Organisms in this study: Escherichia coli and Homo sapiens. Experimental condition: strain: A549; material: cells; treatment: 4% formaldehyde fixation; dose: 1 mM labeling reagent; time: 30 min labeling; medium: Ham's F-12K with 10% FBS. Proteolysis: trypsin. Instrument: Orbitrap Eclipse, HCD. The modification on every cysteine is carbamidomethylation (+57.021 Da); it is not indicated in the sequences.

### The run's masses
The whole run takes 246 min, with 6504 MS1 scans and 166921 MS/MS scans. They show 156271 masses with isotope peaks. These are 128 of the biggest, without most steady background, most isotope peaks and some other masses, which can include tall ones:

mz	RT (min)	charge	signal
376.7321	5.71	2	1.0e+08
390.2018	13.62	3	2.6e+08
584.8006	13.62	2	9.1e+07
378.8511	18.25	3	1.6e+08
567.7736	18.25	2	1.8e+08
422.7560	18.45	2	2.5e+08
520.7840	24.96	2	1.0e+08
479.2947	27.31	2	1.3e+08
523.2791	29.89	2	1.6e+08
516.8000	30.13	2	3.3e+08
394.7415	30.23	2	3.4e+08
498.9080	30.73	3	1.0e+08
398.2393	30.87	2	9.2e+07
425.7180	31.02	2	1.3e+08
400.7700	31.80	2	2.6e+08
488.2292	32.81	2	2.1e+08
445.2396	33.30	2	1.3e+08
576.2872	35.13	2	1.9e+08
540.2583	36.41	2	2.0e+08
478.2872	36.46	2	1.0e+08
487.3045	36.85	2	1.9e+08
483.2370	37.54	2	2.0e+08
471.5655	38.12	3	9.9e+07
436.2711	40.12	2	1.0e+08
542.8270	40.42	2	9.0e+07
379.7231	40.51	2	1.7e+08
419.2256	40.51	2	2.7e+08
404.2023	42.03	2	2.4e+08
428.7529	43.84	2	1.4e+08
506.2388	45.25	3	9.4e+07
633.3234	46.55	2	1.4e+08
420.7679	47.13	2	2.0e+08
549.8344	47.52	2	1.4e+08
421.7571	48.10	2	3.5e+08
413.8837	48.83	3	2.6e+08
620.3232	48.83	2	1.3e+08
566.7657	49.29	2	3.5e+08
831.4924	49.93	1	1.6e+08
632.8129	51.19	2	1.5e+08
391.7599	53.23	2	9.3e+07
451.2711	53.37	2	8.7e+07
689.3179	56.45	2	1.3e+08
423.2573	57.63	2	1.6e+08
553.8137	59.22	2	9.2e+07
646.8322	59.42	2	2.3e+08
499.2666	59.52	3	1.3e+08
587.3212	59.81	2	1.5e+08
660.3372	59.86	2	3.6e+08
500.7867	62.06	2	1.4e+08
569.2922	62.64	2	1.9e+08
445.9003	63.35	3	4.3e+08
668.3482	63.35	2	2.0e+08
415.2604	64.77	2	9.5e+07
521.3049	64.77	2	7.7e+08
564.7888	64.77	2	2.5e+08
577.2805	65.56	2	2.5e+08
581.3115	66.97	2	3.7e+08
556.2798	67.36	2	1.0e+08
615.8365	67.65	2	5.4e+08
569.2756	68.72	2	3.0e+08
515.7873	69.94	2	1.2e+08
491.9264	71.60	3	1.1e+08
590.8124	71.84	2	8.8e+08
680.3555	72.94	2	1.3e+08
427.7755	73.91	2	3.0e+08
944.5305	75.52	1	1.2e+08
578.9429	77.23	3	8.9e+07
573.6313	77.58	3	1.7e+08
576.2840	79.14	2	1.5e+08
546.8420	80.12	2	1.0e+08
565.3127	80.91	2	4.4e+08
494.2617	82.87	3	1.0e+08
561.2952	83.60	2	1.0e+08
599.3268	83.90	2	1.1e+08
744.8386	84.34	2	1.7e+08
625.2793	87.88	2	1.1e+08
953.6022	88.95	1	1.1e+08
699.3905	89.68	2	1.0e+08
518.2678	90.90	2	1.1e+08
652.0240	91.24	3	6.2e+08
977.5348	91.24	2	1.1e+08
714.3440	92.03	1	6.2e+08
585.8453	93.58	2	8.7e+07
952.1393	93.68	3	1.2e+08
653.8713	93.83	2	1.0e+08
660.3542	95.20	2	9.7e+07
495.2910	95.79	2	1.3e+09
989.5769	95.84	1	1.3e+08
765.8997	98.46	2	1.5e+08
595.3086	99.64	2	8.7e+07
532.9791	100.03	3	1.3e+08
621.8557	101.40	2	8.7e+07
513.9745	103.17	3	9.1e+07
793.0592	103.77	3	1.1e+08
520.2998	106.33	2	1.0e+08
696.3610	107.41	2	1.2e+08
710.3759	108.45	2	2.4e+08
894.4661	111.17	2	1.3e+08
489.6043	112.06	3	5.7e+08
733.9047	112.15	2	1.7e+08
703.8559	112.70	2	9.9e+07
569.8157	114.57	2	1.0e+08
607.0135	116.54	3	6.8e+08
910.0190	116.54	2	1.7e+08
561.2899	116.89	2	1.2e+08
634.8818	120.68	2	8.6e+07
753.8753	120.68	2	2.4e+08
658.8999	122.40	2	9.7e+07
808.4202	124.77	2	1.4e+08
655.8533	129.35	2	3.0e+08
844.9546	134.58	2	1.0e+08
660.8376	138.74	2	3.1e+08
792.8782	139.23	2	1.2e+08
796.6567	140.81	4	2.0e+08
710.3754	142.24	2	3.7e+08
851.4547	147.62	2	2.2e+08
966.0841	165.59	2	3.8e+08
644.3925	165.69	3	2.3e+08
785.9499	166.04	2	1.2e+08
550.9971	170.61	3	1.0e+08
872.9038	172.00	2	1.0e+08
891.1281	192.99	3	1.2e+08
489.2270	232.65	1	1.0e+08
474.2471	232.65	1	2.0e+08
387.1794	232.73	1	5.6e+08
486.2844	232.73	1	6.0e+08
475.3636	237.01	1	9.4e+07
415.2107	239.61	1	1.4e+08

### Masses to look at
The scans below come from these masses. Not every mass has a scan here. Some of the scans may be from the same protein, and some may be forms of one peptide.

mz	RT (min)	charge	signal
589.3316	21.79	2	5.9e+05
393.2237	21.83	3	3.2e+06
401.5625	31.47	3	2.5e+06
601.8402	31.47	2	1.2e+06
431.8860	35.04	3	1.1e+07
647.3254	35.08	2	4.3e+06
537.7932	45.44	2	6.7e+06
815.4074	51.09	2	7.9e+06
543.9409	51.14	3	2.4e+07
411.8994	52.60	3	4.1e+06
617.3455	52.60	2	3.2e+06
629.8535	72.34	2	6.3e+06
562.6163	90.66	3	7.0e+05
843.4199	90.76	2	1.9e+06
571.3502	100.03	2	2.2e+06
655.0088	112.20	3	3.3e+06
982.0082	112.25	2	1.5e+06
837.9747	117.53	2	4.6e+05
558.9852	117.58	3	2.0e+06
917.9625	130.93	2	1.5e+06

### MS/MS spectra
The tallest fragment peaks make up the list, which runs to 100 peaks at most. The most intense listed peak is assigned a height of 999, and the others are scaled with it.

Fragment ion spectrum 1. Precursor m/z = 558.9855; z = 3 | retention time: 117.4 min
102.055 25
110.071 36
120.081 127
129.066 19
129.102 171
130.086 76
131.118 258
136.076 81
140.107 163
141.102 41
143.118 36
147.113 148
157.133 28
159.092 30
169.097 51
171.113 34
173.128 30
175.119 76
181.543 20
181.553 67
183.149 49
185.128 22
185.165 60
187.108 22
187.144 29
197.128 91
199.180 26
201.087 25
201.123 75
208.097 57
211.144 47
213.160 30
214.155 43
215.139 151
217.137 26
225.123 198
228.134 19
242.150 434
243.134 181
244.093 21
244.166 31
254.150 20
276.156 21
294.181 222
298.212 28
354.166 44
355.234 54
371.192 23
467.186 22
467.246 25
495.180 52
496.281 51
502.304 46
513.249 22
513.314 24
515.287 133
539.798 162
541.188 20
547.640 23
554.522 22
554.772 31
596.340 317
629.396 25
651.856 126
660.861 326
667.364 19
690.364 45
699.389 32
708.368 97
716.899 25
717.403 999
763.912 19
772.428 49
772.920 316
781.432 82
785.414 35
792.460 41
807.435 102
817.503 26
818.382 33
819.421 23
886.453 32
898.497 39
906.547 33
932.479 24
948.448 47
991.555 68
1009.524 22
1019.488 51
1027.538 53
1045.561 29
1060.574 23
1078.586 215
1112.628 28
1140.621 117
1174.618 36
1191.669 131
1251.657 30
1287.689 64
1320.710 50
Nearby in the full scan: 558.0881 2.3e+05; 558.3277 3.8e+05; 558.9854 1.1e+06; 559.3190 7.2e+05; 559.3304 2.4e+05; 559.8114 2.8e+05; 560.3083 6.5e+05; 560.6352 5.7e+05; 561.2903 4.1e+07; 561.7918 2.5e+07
Matches: {"LQLELSK[Propionyl]VREEFK": "90%"}
Peak annotations:
y11(2+)	717.403
b2	242.150
y10(2+)	660.861
y9(2+)	596.340
y12-NH3(2+)	772.920
y2	294.181
y8	1078.586
b2-NH3	225.123
int(LE)	243.134
y1-H2O	129.102
y8(2+)	539.798
int(LE-CO)	215.139
y1	147.113
y9	1191.669
imm. F	120.081
y10-H2O(2+)	651.856
y6	807.435
y5	708.368
y12(2+)	781.432
y1-NH3	130.086
int(LS)	201.123
y7	991.555
b3	355.234
y7(2+)	496.281
y10	1320.710
y12-H2O(2+)	772.428
a2	214.155
int(LS-CO)	173.128
imm. E	102.055
b4-NH3	467.246
int(QLE)	371.192
y8-H2O	1060.574
b6-NH3	667.364

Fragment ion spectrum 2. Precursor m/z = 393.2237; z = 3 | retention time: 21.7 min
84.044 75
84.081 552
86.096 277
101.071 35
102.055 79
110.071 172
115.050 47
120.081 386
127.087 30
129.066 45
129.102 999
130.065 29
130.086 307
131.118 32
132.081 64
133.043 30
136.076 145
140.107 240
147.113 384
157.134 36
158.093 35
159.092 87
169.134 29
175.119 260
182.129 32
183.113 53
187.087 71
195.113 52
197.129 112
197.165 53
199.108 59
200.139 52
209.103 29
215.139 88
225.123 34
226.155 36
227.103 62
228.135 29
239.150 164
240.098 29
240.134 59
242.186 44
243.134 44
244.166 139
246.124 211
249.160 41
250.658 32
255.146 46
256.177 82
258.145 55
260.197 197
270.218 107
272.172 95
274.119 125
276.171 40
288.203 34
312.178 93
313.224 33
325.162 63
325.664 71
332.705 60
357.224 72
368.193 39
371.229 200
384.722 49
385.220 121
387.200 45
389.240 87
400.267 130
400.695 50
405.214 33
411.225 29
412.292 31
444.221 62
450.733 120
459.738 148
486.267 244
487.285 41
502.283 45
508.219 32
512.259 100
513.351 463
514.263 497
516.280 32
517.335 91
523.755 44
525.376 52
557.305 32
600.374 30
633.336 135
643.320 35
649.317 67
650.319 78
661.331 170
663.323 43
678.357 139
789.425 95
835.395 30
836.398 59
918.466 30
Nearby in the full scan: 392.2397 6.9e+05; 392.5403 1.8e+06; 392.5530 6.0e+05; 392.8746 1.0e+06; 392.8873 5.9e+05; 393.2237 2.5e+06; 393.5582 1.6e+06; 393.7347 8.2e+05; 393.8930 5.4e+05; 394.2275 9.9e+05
Matches: {"VREEFKELK": "99%"}
Peak annotations:
y1-H2O	129.102
imm. K-NH3	84.081
b4	514.263
b2-NH3(2+)	120.081
y1	147.113
y1-NH3	130.086
imm. L/I	86.096
a4	486.267
y3-H2O	371.229
y2	260.197
b5	661.331
b2-NH3	239.150
b7(2+)	459.738
a5	633.336
b3	385.220
b7-H2O(2+)	450.733
b6	789.425
y4	517.335
y3	389.240
b2	256.177
imm. E	102.055
imm. E-H2O	84.044
a3	357.224
y5(2+)	332.705
int(EFK-H2O)	387.200
y2-H2O	242.186
b3-NH3	368.193
b5-H2O	643.320
int(EFK)	405.214
y4-NH3(2+)	250.658
b8(2+)	516.280
b7	918.466

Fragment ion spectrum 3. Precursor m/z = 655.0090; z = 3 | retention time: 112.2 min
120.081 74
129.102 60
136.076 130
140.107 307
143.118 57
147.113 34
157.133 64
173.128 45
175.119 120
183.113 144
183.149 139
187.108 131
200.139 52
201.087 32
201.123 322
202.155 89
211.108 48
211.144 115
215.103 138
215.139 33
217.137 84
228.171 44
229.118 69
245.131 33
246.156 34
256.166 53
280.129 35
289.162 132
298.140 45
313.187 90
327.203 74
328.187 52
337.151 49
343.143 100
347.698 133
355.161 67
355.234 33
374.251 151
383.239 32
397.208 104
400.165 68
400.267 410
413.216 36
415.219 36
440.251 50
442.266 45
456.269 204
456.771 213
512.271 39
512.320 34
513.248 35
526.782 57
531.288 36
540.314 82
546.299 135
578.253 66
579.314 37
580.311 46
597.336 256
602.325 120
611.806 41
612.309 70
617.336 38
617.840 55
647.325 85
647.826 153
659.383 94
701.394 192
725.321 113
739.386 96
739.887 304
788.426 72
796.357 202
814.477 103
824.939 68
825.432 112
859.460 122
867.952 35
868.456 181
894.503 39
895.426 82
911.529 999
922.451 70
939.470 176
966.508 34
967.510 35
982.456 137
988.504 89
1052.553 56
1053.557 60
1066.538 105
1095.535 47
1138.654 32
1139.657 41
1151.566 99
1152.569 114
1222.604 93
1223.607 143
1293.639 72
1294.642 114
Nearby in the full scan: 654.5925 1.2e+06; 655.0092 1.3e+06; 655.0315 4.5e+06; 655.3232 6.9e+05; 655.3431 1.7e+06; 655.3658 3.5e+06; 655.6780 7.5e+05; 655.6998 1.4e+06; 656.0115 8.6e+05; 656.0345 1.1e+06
Matches: {"EVSGIK[Propionyl]AAYEAELGDARK": "90%"}
Peak annotations:
a2	201.123
y3	374.251
y5	546.299
imm. Y	136.076
y8	859.460
y10 13C	1152.569
y12 13C	1294.642
y10	1151.566
y13(2+)	739.386
y6	659.383
y11	1222.604
y9	988.504
y12(2+)	647.325
y7	788.426
y12	1293.639
b2	229.118
b4-H2O	355.161
y1-H2O	129.102
b2-H2O	211.108
b3-H2O	298.140
y11(2+)	611.806
y16(2+)	867.952
y1	147.113

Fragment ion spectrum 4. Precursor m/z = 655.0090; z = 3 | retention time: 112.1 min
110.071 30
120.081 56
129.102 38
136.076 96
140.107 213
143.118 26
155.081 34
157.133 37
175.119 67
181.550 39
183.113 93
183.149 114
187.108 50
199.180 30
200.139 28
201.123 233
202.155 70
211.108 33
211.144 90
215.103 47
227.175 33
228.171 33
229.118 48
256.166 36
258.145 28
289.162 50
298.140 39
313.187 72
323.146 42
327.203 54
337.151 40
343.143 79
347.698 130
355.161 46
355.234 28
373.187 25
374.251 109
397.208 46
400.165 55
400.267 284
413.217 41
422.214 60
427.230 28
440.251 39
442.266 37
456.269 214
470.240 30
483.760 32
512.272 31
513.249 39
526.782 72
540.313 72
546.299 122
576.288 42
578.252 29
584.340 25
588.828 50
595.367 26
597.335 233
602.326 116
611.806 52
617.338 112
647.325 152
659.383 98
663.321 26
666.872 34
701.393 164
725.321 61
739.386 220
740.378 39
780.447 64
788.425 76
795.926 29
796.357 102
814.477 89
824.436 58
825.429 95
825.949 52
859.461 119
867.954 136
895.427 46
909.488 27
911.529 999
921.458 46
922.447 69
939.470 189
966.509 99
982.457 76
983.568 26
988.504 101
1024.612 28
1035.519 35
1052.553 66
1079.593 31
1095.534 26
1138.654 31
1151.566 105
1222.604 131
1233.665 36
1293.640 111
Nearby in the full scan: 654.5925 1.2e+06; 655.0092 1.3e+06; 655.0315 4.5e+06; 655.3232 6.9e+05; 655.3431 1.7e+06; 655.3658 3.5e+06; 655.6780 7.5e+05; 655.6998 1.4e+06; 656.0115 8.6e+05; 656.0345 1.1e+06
Same precursor as scan 3 and at about the same time. The peaks in common include that scan's y9, y10, y11, y11(2+), y12, y12(2+), y13(2+) and y16(2+).
Matches: {"EVSGIK[Propionyl]AAYEAELGDARK": "90%"}
Peak annotations:
a2	201.123
y13(2+)	739.386
y12(2+)	647.325
y16(2+)	867.954
y11	1222.604
y5	546.299
y8	859.461
y12	1293.640
y3	374.251
y10	1151.566
y9	988.504
y6	659.383
imm. Y	136.076
y7	788.425
y15(2+)	824.436
int(K[Propionyl]AA)	327.203
y11(2+)	611.806
b2	229.118
b4-H2O	355.161
y10(2+)	576.288
b3-H2O	298.140
y1-H2O	129.102
int(SGIK[Propionyl])	442.266
b2-H2O	211.108
y14(2+)	795.926
int(GIK[Propionyl])	355.234
int(SGI)	258.145

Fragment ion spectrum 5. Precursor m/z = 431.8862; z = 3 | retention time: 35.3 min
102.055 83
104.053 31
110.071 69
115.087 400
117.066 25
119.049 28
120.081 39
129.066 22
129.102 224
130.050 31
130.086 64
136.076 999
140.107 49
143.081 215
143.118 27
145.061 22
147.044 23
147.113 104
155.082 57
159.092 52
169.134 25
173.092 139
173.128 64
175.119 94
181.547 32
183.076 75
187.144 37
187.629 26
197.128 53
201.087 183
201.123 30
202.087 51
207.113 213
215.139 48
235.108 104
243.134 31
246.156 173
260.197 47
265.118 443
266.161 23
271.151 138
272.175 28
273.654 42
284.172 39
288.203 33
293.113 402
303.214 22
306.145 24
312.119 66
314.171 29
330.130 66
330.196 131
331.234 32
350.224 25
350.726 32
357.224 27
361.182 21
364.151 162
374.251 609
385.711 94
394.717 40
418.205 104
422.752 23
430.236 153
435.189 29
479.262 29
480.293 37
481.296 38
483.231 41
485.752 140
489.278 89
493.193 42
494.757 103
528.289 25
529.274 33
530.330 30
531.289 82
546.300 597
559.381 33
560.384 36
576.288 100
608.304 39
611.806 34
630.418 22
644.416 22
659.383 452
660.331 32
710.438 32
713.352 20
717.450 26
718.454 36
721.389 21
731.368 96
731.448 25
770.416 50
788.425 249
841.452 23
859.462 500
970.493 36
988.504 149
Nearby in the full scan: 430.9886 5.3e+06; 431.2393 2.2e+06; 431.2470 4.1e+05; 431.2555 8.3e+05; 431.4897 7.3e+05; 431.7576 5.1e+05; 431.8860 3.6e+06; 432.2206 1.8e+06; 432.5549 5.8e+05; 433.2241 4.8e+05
Relative to scan 3, this peptide measures about 669.37 Da lighter. Shared peaks include scan 3's y1, y3, y5, y6, y7, y8, y9 and y11(2+).
Matches: {"AAYEAELGDARK": "99%"}
Peak annotations:
imm. Y	136.076
y3	374.251
y5	546.300
y8	859.462
y6	659.383
int(YE-CO)	265.118
int(YE)	293.113
a2	115.087
y7	788.425
y1-H2O	129.102
b2	143.081
int(AY-CO)	207.113
int(EA)	201.087
int(AYE)	364.151
y8(2+)	430.236
y9	988.504
y9-H2O(2+)	485.752
int(EA-CO)	173.092
y6(2+)	330.196
int(AY)	235.108
y1	147.113
y9(2+)	494.757
y10(2+)	576.288
y7-H2O(2+)	385.711
y4	489.278
imm. E	102.055
int(EA-H2O)	183.076
int(EAE)	330.130
int(EAE-H2O)	312.119
y1-NH3	130.086
y7-H2O	770.416
int(EL-CO)	215.139
int(YEAE)	493.193
y5(2+)	273.654
y7(2+)	394.717
y9-H2O	970.493
y11(2+)	611.806
y5-NH3	529.274
int(EL)	243.134
b4	435.189
int(AEL)	314.171
y3-NH3	357.224
y3(2+)	187.629
y5-H2O	528.289
b3	306.145
y8-H2O	841.452
y2	303.214

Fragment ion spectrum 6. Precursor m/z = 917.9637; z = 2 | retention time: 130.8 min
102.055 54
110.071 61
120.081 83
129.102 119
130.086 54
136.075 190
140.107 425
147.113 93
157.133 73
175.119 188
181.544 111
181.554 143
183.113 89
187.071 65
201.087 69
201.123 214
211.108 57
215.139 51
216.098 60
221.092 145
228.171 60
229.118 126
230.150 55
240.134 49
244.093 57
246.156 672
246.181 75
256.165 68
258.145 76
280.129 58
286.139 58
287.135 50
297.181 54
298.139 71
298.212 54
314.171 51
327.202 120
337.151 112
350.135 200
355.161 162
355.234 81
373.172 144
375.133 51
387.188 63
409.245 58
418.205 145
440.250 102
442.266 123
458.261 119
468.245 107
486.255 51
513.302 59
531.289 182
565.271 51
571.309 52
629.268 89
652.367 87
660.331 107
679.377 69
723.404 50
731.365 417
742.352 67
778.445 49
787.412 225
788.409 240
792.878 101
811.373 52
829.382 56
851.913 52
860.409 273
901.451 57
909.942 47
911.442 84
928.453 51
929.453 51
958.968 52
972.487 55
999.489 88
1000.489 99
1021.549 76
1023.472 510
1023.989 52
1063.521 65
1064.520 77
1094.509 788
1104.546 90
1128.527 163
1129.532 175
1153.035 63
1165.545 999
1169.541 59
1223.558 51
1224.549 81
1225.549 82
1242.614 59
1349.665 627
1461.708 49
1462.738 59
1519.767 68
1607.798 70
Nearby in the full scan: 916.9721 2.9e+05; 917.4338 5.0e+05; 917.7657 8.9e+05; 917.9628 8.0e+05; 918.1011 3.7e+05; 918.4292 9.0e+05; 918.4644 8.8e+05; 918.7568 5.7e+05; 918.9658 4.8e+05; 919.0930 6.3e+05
Relative to scan 3, this peptide measures about 128.09 Da lighter. Shared peaks include scan 3's b2. Moved by the same mass: that scan's y3 to 246.156 (y2 here), y5 to 418.205 (y4 here), y6 to 531.289 (y5 here), y7 to 660.331 (y6 here), y8 to 731.365 (y7 here).
Matches: {"EVSGIK[Propionyl]AAYEAELGDAR": "90%"}
Peak annotations:
y11	1165.545
y10	1094.509
y2	246.156
y12	1349.665
y9	1023.472
y7	731.365
y8	860.409
a2	201.123
imm. Y	136.075
y1	175.119
y5	531.289
b4-H2O	355.161
y4	418.205
b4	373.172
b2	229.118
int(SGIK[Propionyl])	442.266
int(K[Propionyl]AA)	327.202
a5	458.261
y6	660.331
b5-H2O	468.245
b10	1104.546
b6-H2O	652.367
int(GIK[Propionyl])	355.234
int(SGI)	258.145
b3-H2O	298.139
int(EA)	201.087
int(K[Propionyl]A)	256.165
y14	1519.767
int(DA)	187.071
int(K[Propionyl]A-CO)	228.171
y13	1462.738
int(LGD)	286.139
int(GDA)	244.093
b2-H2O	211.108
int(IK[Propionyl])	298.212
a1	102.055
int(AEL)	314.171
b5	486.255
b7-H2O	723.404
int(SGI-H2O)	240.134

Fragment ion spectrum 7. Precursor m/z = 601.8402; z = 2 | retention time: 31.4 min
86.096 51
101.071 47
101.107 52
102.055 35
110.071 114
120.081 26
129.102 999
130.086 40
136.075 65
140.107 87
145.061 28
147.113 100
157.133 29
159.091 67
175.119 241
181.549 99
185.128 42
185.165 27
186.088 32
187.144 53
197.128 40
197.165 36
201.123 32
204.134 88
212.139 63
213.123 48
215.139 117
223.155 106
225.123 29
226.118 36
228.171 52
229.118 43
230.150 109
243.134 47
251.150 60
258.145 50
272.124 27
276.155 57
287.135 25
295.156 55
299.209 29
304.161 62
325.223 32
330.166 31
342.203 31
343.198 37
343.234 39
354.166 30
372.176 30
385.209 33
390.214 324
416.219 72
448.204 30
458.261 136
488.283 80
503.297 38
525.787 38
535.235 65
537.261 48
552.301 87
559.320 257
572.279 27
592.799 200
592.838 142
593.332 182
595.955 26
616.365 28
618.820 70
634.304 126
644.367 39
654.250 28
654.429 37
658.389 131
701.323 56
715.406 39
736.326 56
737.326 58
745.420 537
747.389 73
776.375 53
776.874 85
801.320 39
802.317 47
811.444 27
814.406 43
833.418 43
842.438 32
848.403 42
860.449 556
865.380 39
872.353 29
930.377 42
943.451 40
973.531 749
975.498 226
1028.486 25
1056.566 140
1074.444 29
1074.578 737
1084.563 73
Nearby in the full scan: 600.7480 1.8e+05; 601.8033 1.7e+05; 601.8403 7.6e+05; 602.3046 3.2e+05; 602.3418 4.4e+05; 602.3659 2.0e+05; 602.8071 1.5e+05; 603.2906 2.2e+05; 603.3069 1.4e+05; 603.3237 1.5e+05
Matches: {"KTLDSVAK[Propionyl]ER": "90%"}
Peak annotations:
y8	973.531
y9	1074.578
y7	860.449
y6	745.420
y4	559.320
y1	175.119
precursor-NH3(2+)	593.332
precursor-H2O(2+)	592.838
y9-H2O	1056.566
b4	458.261
y5	658.389
int(TL)	215.139
b2	230.150
y3	488.283
b2-H2O	212.139
y2	304.161
int(TL-CO)	187.144
a1	101.107
imm. L/I	86.096
int(SVA)	258.145
b2-NH3	213.123
int(LD)	229.118
int(TL-H2O)	197.128
b7	715.406
b3	343.234
b6	644.367
imm. E	102.055
int(AK[Propionyl]E)	385.209
int(LD-CO)	201.123
b3-H2O	325.223
y7-H2O	842.438
int(TLD)	330.166
a6	616.365
y2-NH3	287.135

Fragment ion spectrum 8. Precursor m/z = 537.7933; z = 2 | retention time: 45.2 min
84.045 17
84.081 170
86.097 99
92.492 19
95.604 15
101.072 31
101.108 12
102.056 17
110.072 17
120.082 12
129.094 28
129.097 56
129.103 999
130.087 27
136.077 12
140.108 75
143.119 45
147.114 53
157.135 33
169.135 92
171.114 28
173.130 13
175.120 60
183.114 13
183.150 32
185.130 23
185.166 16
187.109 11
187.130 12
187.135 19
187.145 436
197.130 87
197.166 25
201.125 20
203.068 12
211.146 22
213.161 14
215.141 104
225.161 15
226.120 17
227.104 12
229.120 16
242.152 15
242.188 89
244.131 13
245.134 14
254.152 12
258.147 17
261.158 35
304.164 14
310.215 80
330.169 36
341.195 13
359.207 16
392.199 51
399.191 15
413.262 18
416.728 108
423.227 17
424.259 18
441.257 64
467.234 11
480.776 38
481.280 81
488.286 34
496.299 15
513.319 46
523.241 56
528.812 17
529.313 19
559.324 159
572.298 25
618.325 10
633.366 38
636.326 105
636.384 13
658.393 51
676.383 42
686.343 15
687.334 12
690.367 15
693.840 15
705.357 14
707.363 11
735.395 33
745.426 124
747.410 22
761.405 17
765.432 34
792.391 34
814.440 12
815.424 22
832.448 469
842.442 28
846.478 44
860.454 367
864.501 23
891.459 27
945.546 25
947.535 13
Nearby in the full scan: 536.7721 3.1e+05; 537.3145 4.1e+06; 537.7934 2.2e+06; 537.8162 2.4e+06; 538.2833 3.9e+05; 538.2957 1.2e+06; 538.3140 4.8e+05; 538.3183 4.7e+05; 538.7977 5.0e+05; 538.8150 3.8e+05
Against scan 7, the neutral mass is about 128.09 Da lighter. Shared peaks include that scan's y1, y2, y3, y4, y5, y6 and y7. Moved by the same mass: that scan's b3 to 215.141 (b2 here), b4 to 330.169 (b3 here).
Matches: {"TLDSVAK[Propionyl]ER": "90%"}
Peak annotations:
a2	187.145
y7	860.454
y4	559.324
y6	745.426
b2	215.141
imm. L/I	86.097
b2-H2O	197.130
y1	175.120
y5	658.393
b3	330.169
y3	488.286
y7-H2O	842.442
imm. E	102.056
imm. E-H2O	84.045
int(SVA)	258.147
b4-H2O	399.191
y2	304.164

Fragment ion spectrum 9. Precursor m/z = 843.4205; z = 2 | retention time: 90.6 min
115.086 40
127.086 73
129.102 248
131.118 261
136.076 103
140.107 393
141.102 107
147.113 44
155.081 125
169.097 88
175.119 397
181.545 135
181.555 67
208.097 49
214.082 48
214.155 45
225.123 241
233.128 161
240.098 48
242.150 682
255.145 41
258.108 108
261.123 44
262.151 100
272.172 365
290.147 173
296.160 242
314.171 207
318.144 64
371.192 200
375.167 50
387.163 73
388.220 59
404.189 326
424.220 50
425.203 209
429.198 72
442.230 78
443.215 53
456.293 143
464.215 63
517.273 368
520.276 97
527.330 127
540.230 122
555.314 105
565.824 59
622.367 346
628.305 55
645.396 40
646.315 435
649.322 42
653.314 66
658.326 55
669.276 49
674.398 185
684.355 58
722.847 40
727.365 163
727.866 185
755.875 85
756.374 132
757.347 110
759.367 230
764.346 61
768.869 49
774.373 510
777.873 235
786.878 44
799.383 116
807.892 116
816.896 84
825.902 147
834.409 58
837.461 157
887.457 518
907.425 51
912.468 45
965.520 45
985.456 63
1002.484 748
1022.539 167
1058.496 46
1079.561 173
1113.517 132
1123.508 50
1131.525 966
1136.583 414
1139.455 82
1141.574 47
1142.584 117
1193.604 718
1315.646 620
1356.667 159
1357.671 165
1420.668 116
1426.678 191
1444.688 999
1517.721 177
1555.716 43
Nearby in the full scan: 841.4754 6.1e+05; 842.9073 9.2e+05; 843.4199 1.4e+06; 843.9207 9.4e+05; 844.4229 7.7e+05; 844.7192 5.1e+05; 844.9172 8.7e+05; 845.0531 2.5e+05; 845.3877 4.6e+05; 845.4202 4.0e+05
Matches: {"LQEK[Propionyl]EDLQELNDR": "90%"}
Peak annotations:
y11	1444.688
y9	1131.525
y8	1002.484
b2	242.150
y10	1315.646
y7	887.457
y6	774.373
y5	646.315
y1	175.119
y4	517.273
y3	404.189
int(EK[Propionyl]-H2O)	296.160
b2-NH3	225.123
y12-H2O(2+)	777.873
int(EK[Propionyl]E-H2O)	425.203
int(EK[Propionyl])	314.171
b3	371.192
y11-H2O	1426.678
y2	290.147
y9-H2O	1113.517
b6	799.383
y6-NH3	757.347
int(QE)	258.108
b4	555.314
int(QEK[Propionyl])	442.230
y3-NH3	387.163
int(K[Propionyl]ED)	429.198
y8-NH3	985.456
precursor-H2O(2+)	834.409
b5	684.355
y10(2+)	658.326
y5-H2O	628.305
int(EK[Propionyl]E)	443.215
int(QEK[Propionyl]-H2O)	424.220
int(QE-H2O)	240.098
a2	214.155
b7	912.468
y12(2+)	786.878
y12-NH3	1555.716
y10-H2O(2+)	649.322
y11(2+)	722.847

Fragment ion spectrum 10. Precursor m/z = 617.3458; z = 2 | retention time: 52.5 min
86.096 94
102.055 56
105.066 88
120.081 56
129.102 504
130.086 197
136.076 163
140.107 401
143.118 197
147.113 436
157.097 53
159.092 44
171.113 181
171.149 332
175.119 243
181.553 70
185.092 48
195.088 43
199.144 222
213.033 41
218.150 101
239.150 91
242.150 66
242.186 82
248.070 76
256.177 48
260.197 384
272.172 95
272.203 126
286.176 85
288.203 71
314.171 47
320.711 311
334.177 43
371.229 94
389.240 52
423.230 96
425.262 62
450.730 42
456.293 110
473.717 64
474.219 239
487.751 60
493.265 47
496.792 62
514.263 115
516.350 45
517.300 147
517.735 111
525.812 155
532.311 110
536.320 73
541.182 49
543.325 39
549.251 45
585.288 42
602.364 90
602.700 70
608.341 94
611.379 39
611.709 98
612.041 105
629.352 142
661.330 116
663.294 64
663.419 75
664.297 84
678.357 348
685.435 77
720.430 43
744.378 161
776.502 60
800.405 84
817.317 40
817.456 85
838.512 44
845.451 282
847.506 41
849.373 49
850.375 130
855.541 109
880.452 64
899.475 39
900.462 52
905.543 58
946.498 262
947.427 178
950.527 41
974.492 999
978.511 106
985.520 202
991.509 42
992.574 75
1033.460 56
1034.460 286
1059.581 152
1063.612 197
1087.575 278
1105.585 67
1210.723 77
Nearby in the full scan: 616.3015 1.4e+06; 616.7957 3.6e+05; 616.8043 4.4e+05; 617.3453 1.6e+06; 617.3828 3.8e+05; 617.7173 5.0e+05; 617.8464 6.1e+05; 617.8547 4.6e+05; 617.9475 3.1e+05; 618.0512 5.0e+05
Against scan 2, the neutral mass is about 56.03 Da heavier. Recurring here: that scan's b2, b4, b5, y1, y2 and y3. Shifted by that mass, divided by the ion's charge: that scan's b6 to 845.451, b7 to 974.492, b7(2+) to 487.751.
Matches: {"VREEFK[Propionyl]ELK": "90%"}
Peak annotations:
b7	974.492
y1-H2O	129.102
y1	147.113
y2	260.197
b6	845.451
b8	1087.575
a7	946.498
y1-NH3	130.086
a8	1059.581
b5	661.330
b4	514.263
y7	978.511
b6(2+)	423.230
imm. L/I	86.096
y3-H2O	371.229
precursor-H2O(2+)	608.341
b2-NH3	239.150
a6	817.456
y2-H2O	242.186
b7(2+)	487.751
imm. F	120.081
imm. E	102.055
y3	389.240
b2	256.177
y5	720.430

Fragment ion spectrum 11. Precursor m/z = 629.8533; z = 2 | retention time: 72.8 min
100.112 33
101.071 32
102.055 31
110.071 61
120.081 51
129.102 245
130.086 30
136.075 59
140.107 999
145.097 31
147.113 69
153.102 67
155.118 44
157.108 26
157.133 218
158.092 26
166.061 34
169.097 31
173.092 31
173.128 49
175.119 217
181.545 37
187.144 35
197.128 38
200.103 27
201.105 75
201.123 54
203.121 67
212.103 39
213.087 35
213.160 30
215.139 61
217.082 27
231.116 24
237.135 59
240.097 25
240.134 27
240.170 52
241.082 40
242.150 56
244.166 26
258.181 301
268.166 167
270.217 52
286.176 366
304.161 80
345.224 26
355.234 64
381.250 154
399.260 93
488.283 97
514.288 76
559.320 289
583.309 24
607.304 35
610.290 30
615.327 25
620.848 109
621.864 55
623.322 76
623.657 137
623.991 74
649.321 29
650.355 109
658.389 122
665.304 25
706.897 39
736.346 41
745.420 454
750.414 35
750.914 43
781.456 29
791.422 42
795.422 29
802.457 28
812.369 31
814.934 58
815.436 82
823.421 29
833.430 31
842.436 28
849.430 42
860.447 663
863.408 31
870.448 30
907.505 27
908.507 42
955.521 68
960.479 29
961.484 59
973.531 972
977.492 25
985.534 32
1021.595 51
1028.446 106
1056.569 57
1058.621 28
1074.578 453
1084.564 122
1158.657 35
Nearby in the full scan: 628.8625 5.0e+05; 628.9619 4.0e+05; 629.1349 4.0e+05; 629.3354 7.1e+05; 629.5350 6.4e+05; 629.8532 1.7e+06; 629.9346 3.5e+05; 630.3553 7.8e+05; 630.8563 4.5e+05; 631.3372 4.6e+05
Compared with scan 7, the neutral mass is about 56.03 Da heavier. The peaks in common include that scan's y2, y3, y4, y5, y6, y7, y8 and y9. Shifted by that mass: that scan's b2 to 286.176, b3 to 399.260, b4 to 514.288.
Matches: {"K[Propionyl]TLDSVAK[Propionyl]ER": "90%"}
Peak annotations:
y8	973.531
y7	860.447
y6	745.420
y9	1074.578
b2	286.176
a2	258.181
y4	559.320
a1	157.133
y1	175.119
b2-H2O	268.166
b3-H2O	381.250
y5	658.389
precursor-H2O(2+)	620.848
y3	488.283
b3	399.260
y2	304.161
b4	514.288
y8-H2O	955.521
int(VAK[Propionyl])	355.234
int(TL)	215.139
y9-H2O	1056.569
int(TL-H2O)	197.128
int(TL-CO)	187.144
imm. E	102.055
y7-H2O	842.436
y1-H2O	157.108
y1-NH3	158.092
b5-H2O	583.309

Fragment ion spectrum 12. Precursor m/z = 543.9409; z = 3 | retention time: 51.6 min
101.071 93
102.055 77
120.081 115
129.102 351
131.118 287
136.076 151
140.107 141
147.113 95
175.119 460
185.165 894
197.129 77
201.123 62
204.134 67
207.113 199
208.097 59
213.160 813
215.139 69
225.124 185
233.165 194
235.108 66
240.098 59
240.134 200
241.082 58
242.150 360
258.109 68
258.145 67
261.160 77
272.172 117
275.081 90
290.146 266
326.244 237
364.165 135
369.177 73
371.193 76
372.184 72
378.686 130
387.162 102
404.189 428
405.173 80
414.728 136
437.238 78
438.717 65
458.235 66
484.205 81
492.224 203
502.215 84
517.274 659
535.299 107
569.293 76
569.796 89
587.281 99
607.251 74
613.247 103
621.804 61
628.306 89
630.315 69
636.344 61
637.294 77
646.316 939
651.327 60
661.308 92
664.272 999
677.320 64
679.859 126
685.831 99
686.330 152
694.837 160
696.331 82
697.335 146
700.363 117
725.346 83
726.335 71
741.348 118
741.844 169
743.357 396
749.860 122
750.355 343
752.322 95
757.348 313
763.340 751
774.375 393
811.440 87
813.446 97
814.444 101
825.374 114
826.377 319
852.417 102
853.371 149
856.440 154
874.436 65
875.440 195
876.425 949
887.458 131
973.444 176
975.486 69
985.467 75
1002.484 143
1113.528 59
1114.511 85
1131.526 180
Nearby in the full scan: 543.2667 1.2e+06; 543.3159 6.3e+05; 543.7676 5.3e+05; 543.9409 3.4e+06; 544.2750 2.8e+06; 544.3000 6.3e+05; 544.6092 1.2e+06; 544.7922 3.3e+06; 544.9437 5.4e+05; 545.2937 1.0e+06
Relative to scan 9, the neutral mass is about 56.03 Da lighter. Recurring here: scan 9's y2, y3, y4, y5, y6, y7, y8 and y9. Shifted by that mass, divided by the ion's charge: scan 9's b6 to 743.357, b7 to 856.440, y10(2+) to 630.315, y11(2+) to 694.837.
Matches: {"LQEKEDLQELNDR": "99%"}
Peak annotations:
y5	646.316
y4	517.274
y1	175.119
y3	404.189
b6	743.357
y6	774.375
b2	242.150
y12-NH3(2+)	750.355
y6-NH3	757.348
y2	290.146
b2-NH3	225.124
y9	1131.526
y11(2+)	694.837
b7	856.440
y11-NH3(2+)	686.330
y8	1002.484
y7	887.458
y6-H2O(2+)	378.686
y12-H2O(2+)	749.860
y3-NH3	387.162
y11-H2O(2+)	685.831
imm. Q	101.071
y5-H2O	628.306
y9-NH3	1114.511
int(EKED)	502.215
b6-H2O	725.346
imm. E	102.055
b3	371.193
y8-NH3	985.467
b6(2+)	372.184
b6-NH3	726.335
y10(2+)	630.315
y10-NH3(2+)	621.804

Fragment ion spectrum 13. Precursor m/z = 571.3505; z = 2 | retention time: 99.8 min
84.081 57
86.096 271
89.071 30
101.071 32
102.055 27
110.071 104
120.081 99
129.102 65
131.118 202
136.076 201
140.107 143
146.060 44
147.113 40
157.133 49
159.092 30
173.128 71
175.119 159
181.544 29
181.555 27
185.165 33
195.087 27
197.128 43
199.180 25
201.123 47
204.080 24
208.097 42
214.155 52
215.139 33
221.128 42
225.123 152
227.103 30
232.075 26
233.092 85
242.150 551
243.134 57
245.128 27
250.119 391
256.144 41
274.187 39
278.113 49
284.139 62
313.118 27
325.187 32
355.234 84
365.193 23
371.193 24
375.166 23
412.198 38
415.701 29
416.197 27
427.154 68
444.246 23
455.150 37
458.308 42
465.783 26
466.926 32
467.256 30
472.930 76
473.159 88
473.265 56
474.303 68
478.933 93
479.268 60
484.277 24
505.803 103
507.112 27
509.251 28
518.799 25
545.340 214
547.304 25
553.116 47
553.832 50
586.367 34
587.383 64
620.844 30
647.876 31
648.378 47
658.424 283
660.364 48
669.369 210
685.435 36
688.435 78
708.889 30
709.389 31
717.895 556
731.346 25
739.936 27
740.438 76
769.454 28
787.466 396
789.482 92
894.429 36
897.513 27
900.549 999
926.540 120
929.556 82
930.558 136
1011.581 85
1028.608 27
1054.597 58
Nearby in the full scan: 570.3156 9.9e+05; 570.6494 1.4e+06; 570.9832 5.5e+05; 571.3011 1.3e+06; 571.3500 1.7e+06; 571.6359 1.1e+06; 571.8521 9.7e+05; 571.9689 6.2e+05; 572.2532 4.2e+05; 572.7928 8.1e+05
Against scan 1, the neutral mass is about 533.25 Da lighter. Recurring here: scan 1's b2 and b3. Shifted by that mass: that scan's y5 to 175.119 (y1 here), y6 to 274.187 (y2 here), y7 to 458.308 (y3 here), y8 to 545.340 (y4 here), y9 to 658.424 (y5 here).
Matches: {"LQLELSK[Propionyl]VR": "90%"}
Peak annotations:
y7	900.549
b2	242.150
y6	787.466
y5	658.424
imm. L/I	86.096
y4	545.340
y1	175.119
b2-NH3	225.123
y8-H2O(2+)	505.803
y8-NH3	1011.581
b3	355.234
int(LS-CO)	173.128
int(LE)	243.134
a2	214.155
int(LS)	201.123
y3	458.308
y2	274.187
int(LE-CO)	215.139
imm. Q	101.071
y6-H2O	769.454
y8	1028.608
imm. E	102.055
b4	484.277
int(QLE)	371.193

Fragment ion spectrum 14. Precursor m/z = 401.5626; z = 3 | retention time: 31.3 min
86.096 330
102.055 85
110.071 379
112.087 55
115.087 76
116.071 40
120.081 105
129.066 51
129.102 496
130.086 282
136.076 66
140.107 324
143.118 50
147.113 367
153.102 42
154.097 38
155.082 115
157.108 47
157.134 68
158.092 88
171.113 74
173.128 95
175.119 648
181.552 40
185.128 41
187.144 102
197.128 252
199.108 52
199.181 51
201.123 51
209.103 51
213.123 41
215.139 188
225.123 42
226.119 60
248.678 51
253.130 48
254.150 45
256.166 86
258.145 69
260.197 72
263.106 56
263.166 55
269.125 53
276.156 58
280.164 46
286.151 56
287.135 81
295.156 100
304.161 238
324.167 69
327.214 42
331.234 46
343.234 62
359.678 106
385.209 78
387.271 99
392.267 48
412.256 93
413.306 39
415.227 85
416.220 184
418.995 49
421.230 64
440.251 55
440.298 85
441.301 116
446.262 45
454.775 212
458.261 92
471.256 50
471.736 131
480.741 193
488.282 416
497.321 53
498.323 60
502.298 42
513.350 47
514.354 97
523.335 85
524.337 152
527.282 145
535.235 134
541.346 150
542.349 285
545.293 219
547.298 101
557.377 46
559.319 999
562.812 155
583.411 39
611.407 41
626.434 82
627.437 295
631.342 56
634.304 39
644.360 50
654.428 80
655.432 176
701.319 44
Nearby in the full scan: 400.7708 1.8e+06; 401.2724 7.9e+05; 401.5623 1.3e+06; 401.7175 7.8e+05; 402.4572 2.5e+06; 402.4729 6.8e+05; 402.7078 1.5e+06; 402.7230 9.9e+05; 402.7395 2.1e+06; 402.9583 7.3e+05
Same neutral mass as scan 7, at another charge and at about the same time. Shared peaks include scan 7's b3, b4, b6, y1, y2, y3 and y4.
Matches: {"KTLDSVAK[Propionyl]ER": "90%"}
Peak annotations:
y4	559.319
y1	175.119
y3	488.282
imm. L/I	86.096
y2	304.161
b5	545.293
b5-H2O	527.282
b4	458.261
y1-NH3	158.092
imm. E	102.055
y2-NH3	287.135
int(AK[Propionyl]E)	385.209
int(SVA)	258.145
b3	343.234
y2-H2O	286.151
imm. R-NH3	112.087
b4-H2O	440.251
b6	644.360
y3-NH3	471.256
y1-H2O	157.108
y4(2+)	280.164
b2-NH3	213.123

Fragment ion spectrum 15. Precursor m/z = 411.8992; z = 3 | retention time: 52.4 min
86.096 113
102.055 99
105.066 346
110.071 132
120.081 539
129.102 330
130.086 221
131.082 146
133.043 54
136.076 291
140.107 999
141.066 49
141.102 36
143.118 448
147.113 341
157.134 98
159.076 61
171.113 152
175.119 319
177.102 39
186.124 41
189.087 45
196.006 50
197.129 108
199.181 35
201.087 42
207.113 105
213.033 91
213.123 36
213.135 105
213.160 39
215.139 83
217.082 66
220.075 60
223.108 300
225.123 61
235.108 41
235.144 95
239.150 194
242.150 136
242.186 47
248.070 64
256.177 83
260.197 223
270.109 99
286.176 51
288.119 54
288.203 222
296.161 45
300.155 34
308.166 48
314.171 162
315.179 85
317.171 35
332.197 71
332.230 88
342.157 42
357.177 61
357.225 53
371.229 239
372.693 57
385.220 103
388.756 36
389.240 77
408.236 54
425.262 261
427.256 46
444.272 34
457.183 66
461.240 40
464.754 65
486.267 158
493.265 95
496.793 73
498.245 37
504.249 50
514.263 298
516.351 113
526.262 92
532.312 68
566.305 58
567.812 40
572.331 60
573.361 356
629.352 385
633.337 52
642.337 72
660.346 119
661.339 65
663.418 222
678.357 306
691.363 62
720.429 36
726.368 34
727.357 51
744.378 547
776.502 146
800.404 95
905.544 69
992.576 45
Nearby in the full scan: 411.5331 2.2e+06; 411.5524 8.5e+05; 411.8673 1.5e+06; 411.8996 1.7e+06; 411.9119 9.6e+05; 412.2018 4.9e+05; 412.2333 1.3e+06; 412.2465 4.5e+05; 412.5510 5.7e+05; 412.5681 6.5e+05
The same neutral mass as scan 10, in a different charge state and at about the same time. Recurring here: that scan's b2, b4, y1, y2, y3 and y5.
Matches: {"VREEFK[Propionyl]ELK": "90%"}
Peak annotations:
b2-NH3(2+)	120.081
y4	573.361
y1	147.113
y1-H2O	129.102
b4	514.263
y3-H2O	371.229
y2	260.197
y1-NH3	130.086
b2-NH3	239.150
a4	486.267
imm. L/I	86.096
b3	385.220
imm. E	102.055
b2	256.177
y3	389.240
a3	357.225
y2-H2O	242.186
int(K[Propionyl]EL)	427.256
int(EFK[Propionyl])	461.240
y8(2+)	567.812
y5	720.429

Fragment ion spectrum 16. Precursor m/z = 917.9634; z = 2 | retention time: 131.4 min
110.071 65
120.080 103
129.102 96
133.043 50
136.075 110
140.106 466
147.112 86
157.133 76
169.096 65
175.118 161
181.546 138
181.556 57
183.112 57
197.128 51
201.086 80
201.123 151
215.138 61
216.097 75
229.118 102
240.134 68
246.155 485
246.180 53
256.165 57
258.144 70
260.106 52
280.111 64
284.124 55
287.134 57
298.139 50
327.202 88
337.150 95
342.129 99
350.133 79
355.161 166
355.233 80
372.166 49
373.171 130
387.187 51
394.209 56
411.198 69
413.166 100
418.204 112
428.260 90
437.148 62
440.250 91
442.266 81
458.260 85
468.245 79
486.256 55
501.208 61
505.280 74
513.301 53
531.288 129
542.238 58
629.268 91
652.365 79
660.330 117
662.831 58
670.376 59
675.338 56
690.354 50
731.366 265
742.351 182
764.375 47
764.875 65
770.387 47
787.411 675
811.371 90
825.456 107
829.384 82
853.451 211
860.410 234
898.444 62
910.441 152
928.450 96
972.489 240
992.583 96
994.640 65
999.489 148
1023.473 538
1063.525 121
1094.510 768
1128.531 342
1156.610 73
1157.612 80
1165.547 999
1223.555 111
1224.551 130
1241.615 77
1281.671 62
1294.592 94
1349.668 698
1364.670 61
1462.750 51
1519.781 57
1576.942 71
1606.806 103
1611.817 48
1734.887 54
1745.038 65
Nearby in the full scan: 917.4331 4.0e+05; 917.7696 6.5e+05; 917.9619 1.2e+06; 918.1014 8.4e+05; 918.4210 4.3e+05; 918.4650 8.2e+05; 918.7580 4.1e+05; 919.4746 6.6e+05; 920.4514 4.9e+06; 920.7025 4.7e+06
The same precursor as scan 6. The peaks in common include scan 6's y7, y8, y9, y10, y11, y12, y13 and y14.
Matches: {"EVSGIK[Propionyl]AAYEAELGDAR": "90%"}
Peak annotations:
y11	1165.547
y10	1094.510
y12	1349.668
y9	1023.473
y2	246.155
y7	731.366
y8	860.410
b4-H2O	355.161
y1	175.118
a2	201.123
b4	373.171
y5	531.288
y6	660.330
y4	418.204
imm. Y	136.075
y15	1606.806
b2	229.118
int(K[Propionyl]AA)	327.202
a5	458.260
int(SGIK[Propionyl])	442.266
int(GIK[Propionyl])	355.233
int(EA)	201.086
b5-H2O	468.245
b6-H2O	652.365
int(SGI)	258.144
int(SGI-H2O)	240.134
b6	670.376
int(K[Propionyl]A)	256.165
y14	1519.781
y12(2+)	675.338
b5	486.256
y13	1462.750
b3-H2O	298.139

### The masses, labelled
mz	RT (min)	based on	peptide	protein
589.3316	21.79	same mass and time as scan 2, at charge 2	VREEFKELK	LMNA
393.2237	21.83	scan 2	VREEFKELK	LMNA
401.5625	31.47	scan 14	KTLDSVAK[Propionyl]ER	LMNA
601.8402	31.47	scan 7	KTLDSVAK[Propionyl]ER	LMNA
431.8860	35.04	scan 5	AAYEAELGDARK	LMNA
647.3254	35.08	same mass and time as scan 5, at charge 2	AAYEAELGDARK	LMNA
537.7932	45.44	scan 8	TLDSVAK[Propionyl]ER	LMNA
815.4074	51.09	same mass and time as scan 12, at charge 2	LQEKEDLQELNDR	LMNA
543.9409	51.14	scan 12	LQEKEDLQELNDR	LMNA
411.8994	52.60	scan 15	VREEFK[Propionyl]ELK	LMNA
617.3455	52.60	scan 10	VREEFK[Propionyl]ELK	LMNA
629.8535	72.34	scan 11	K[Propionyl]TLDSVAK[Propionyl]ER	LMNA
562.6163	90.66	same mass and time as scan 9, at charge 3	LQEK[Propionyl]EDLQELNDR	LMNA
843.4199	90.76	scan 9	LQEK[Propionyl]EDLQELNDR	LMNA
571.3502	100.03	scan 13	LQLELSK[Propionyl]VR	LMNA
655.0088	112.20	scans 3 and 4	EVSGIK[Propionyl]AAYEAELGDARK	LMNA
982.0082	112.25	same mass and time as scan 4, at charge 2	EVSGIK[Propionyl]AAYEAELGDARK	LMNA
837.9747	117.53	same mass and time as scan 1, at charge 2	LQLELSK[Propionyl]VREEFK	LMNA
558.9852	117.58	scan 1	LQLELSK[Propionyl]VREEFK	LMNA
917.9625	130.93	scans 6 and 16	EVSGIK[Propionyl]AAYEAELGDAR	LMNA

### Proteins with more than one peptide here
- Scans 1, 2, 3, 4, 5, 6, 7, 8, 9, 10, 11, 12, 13, 14, 15 and 16: 9 peptides of Prelamin-A/C (LMNA, P02545). These scans cover residues 29-41, 73-99 and 102-117 of its 664 residues.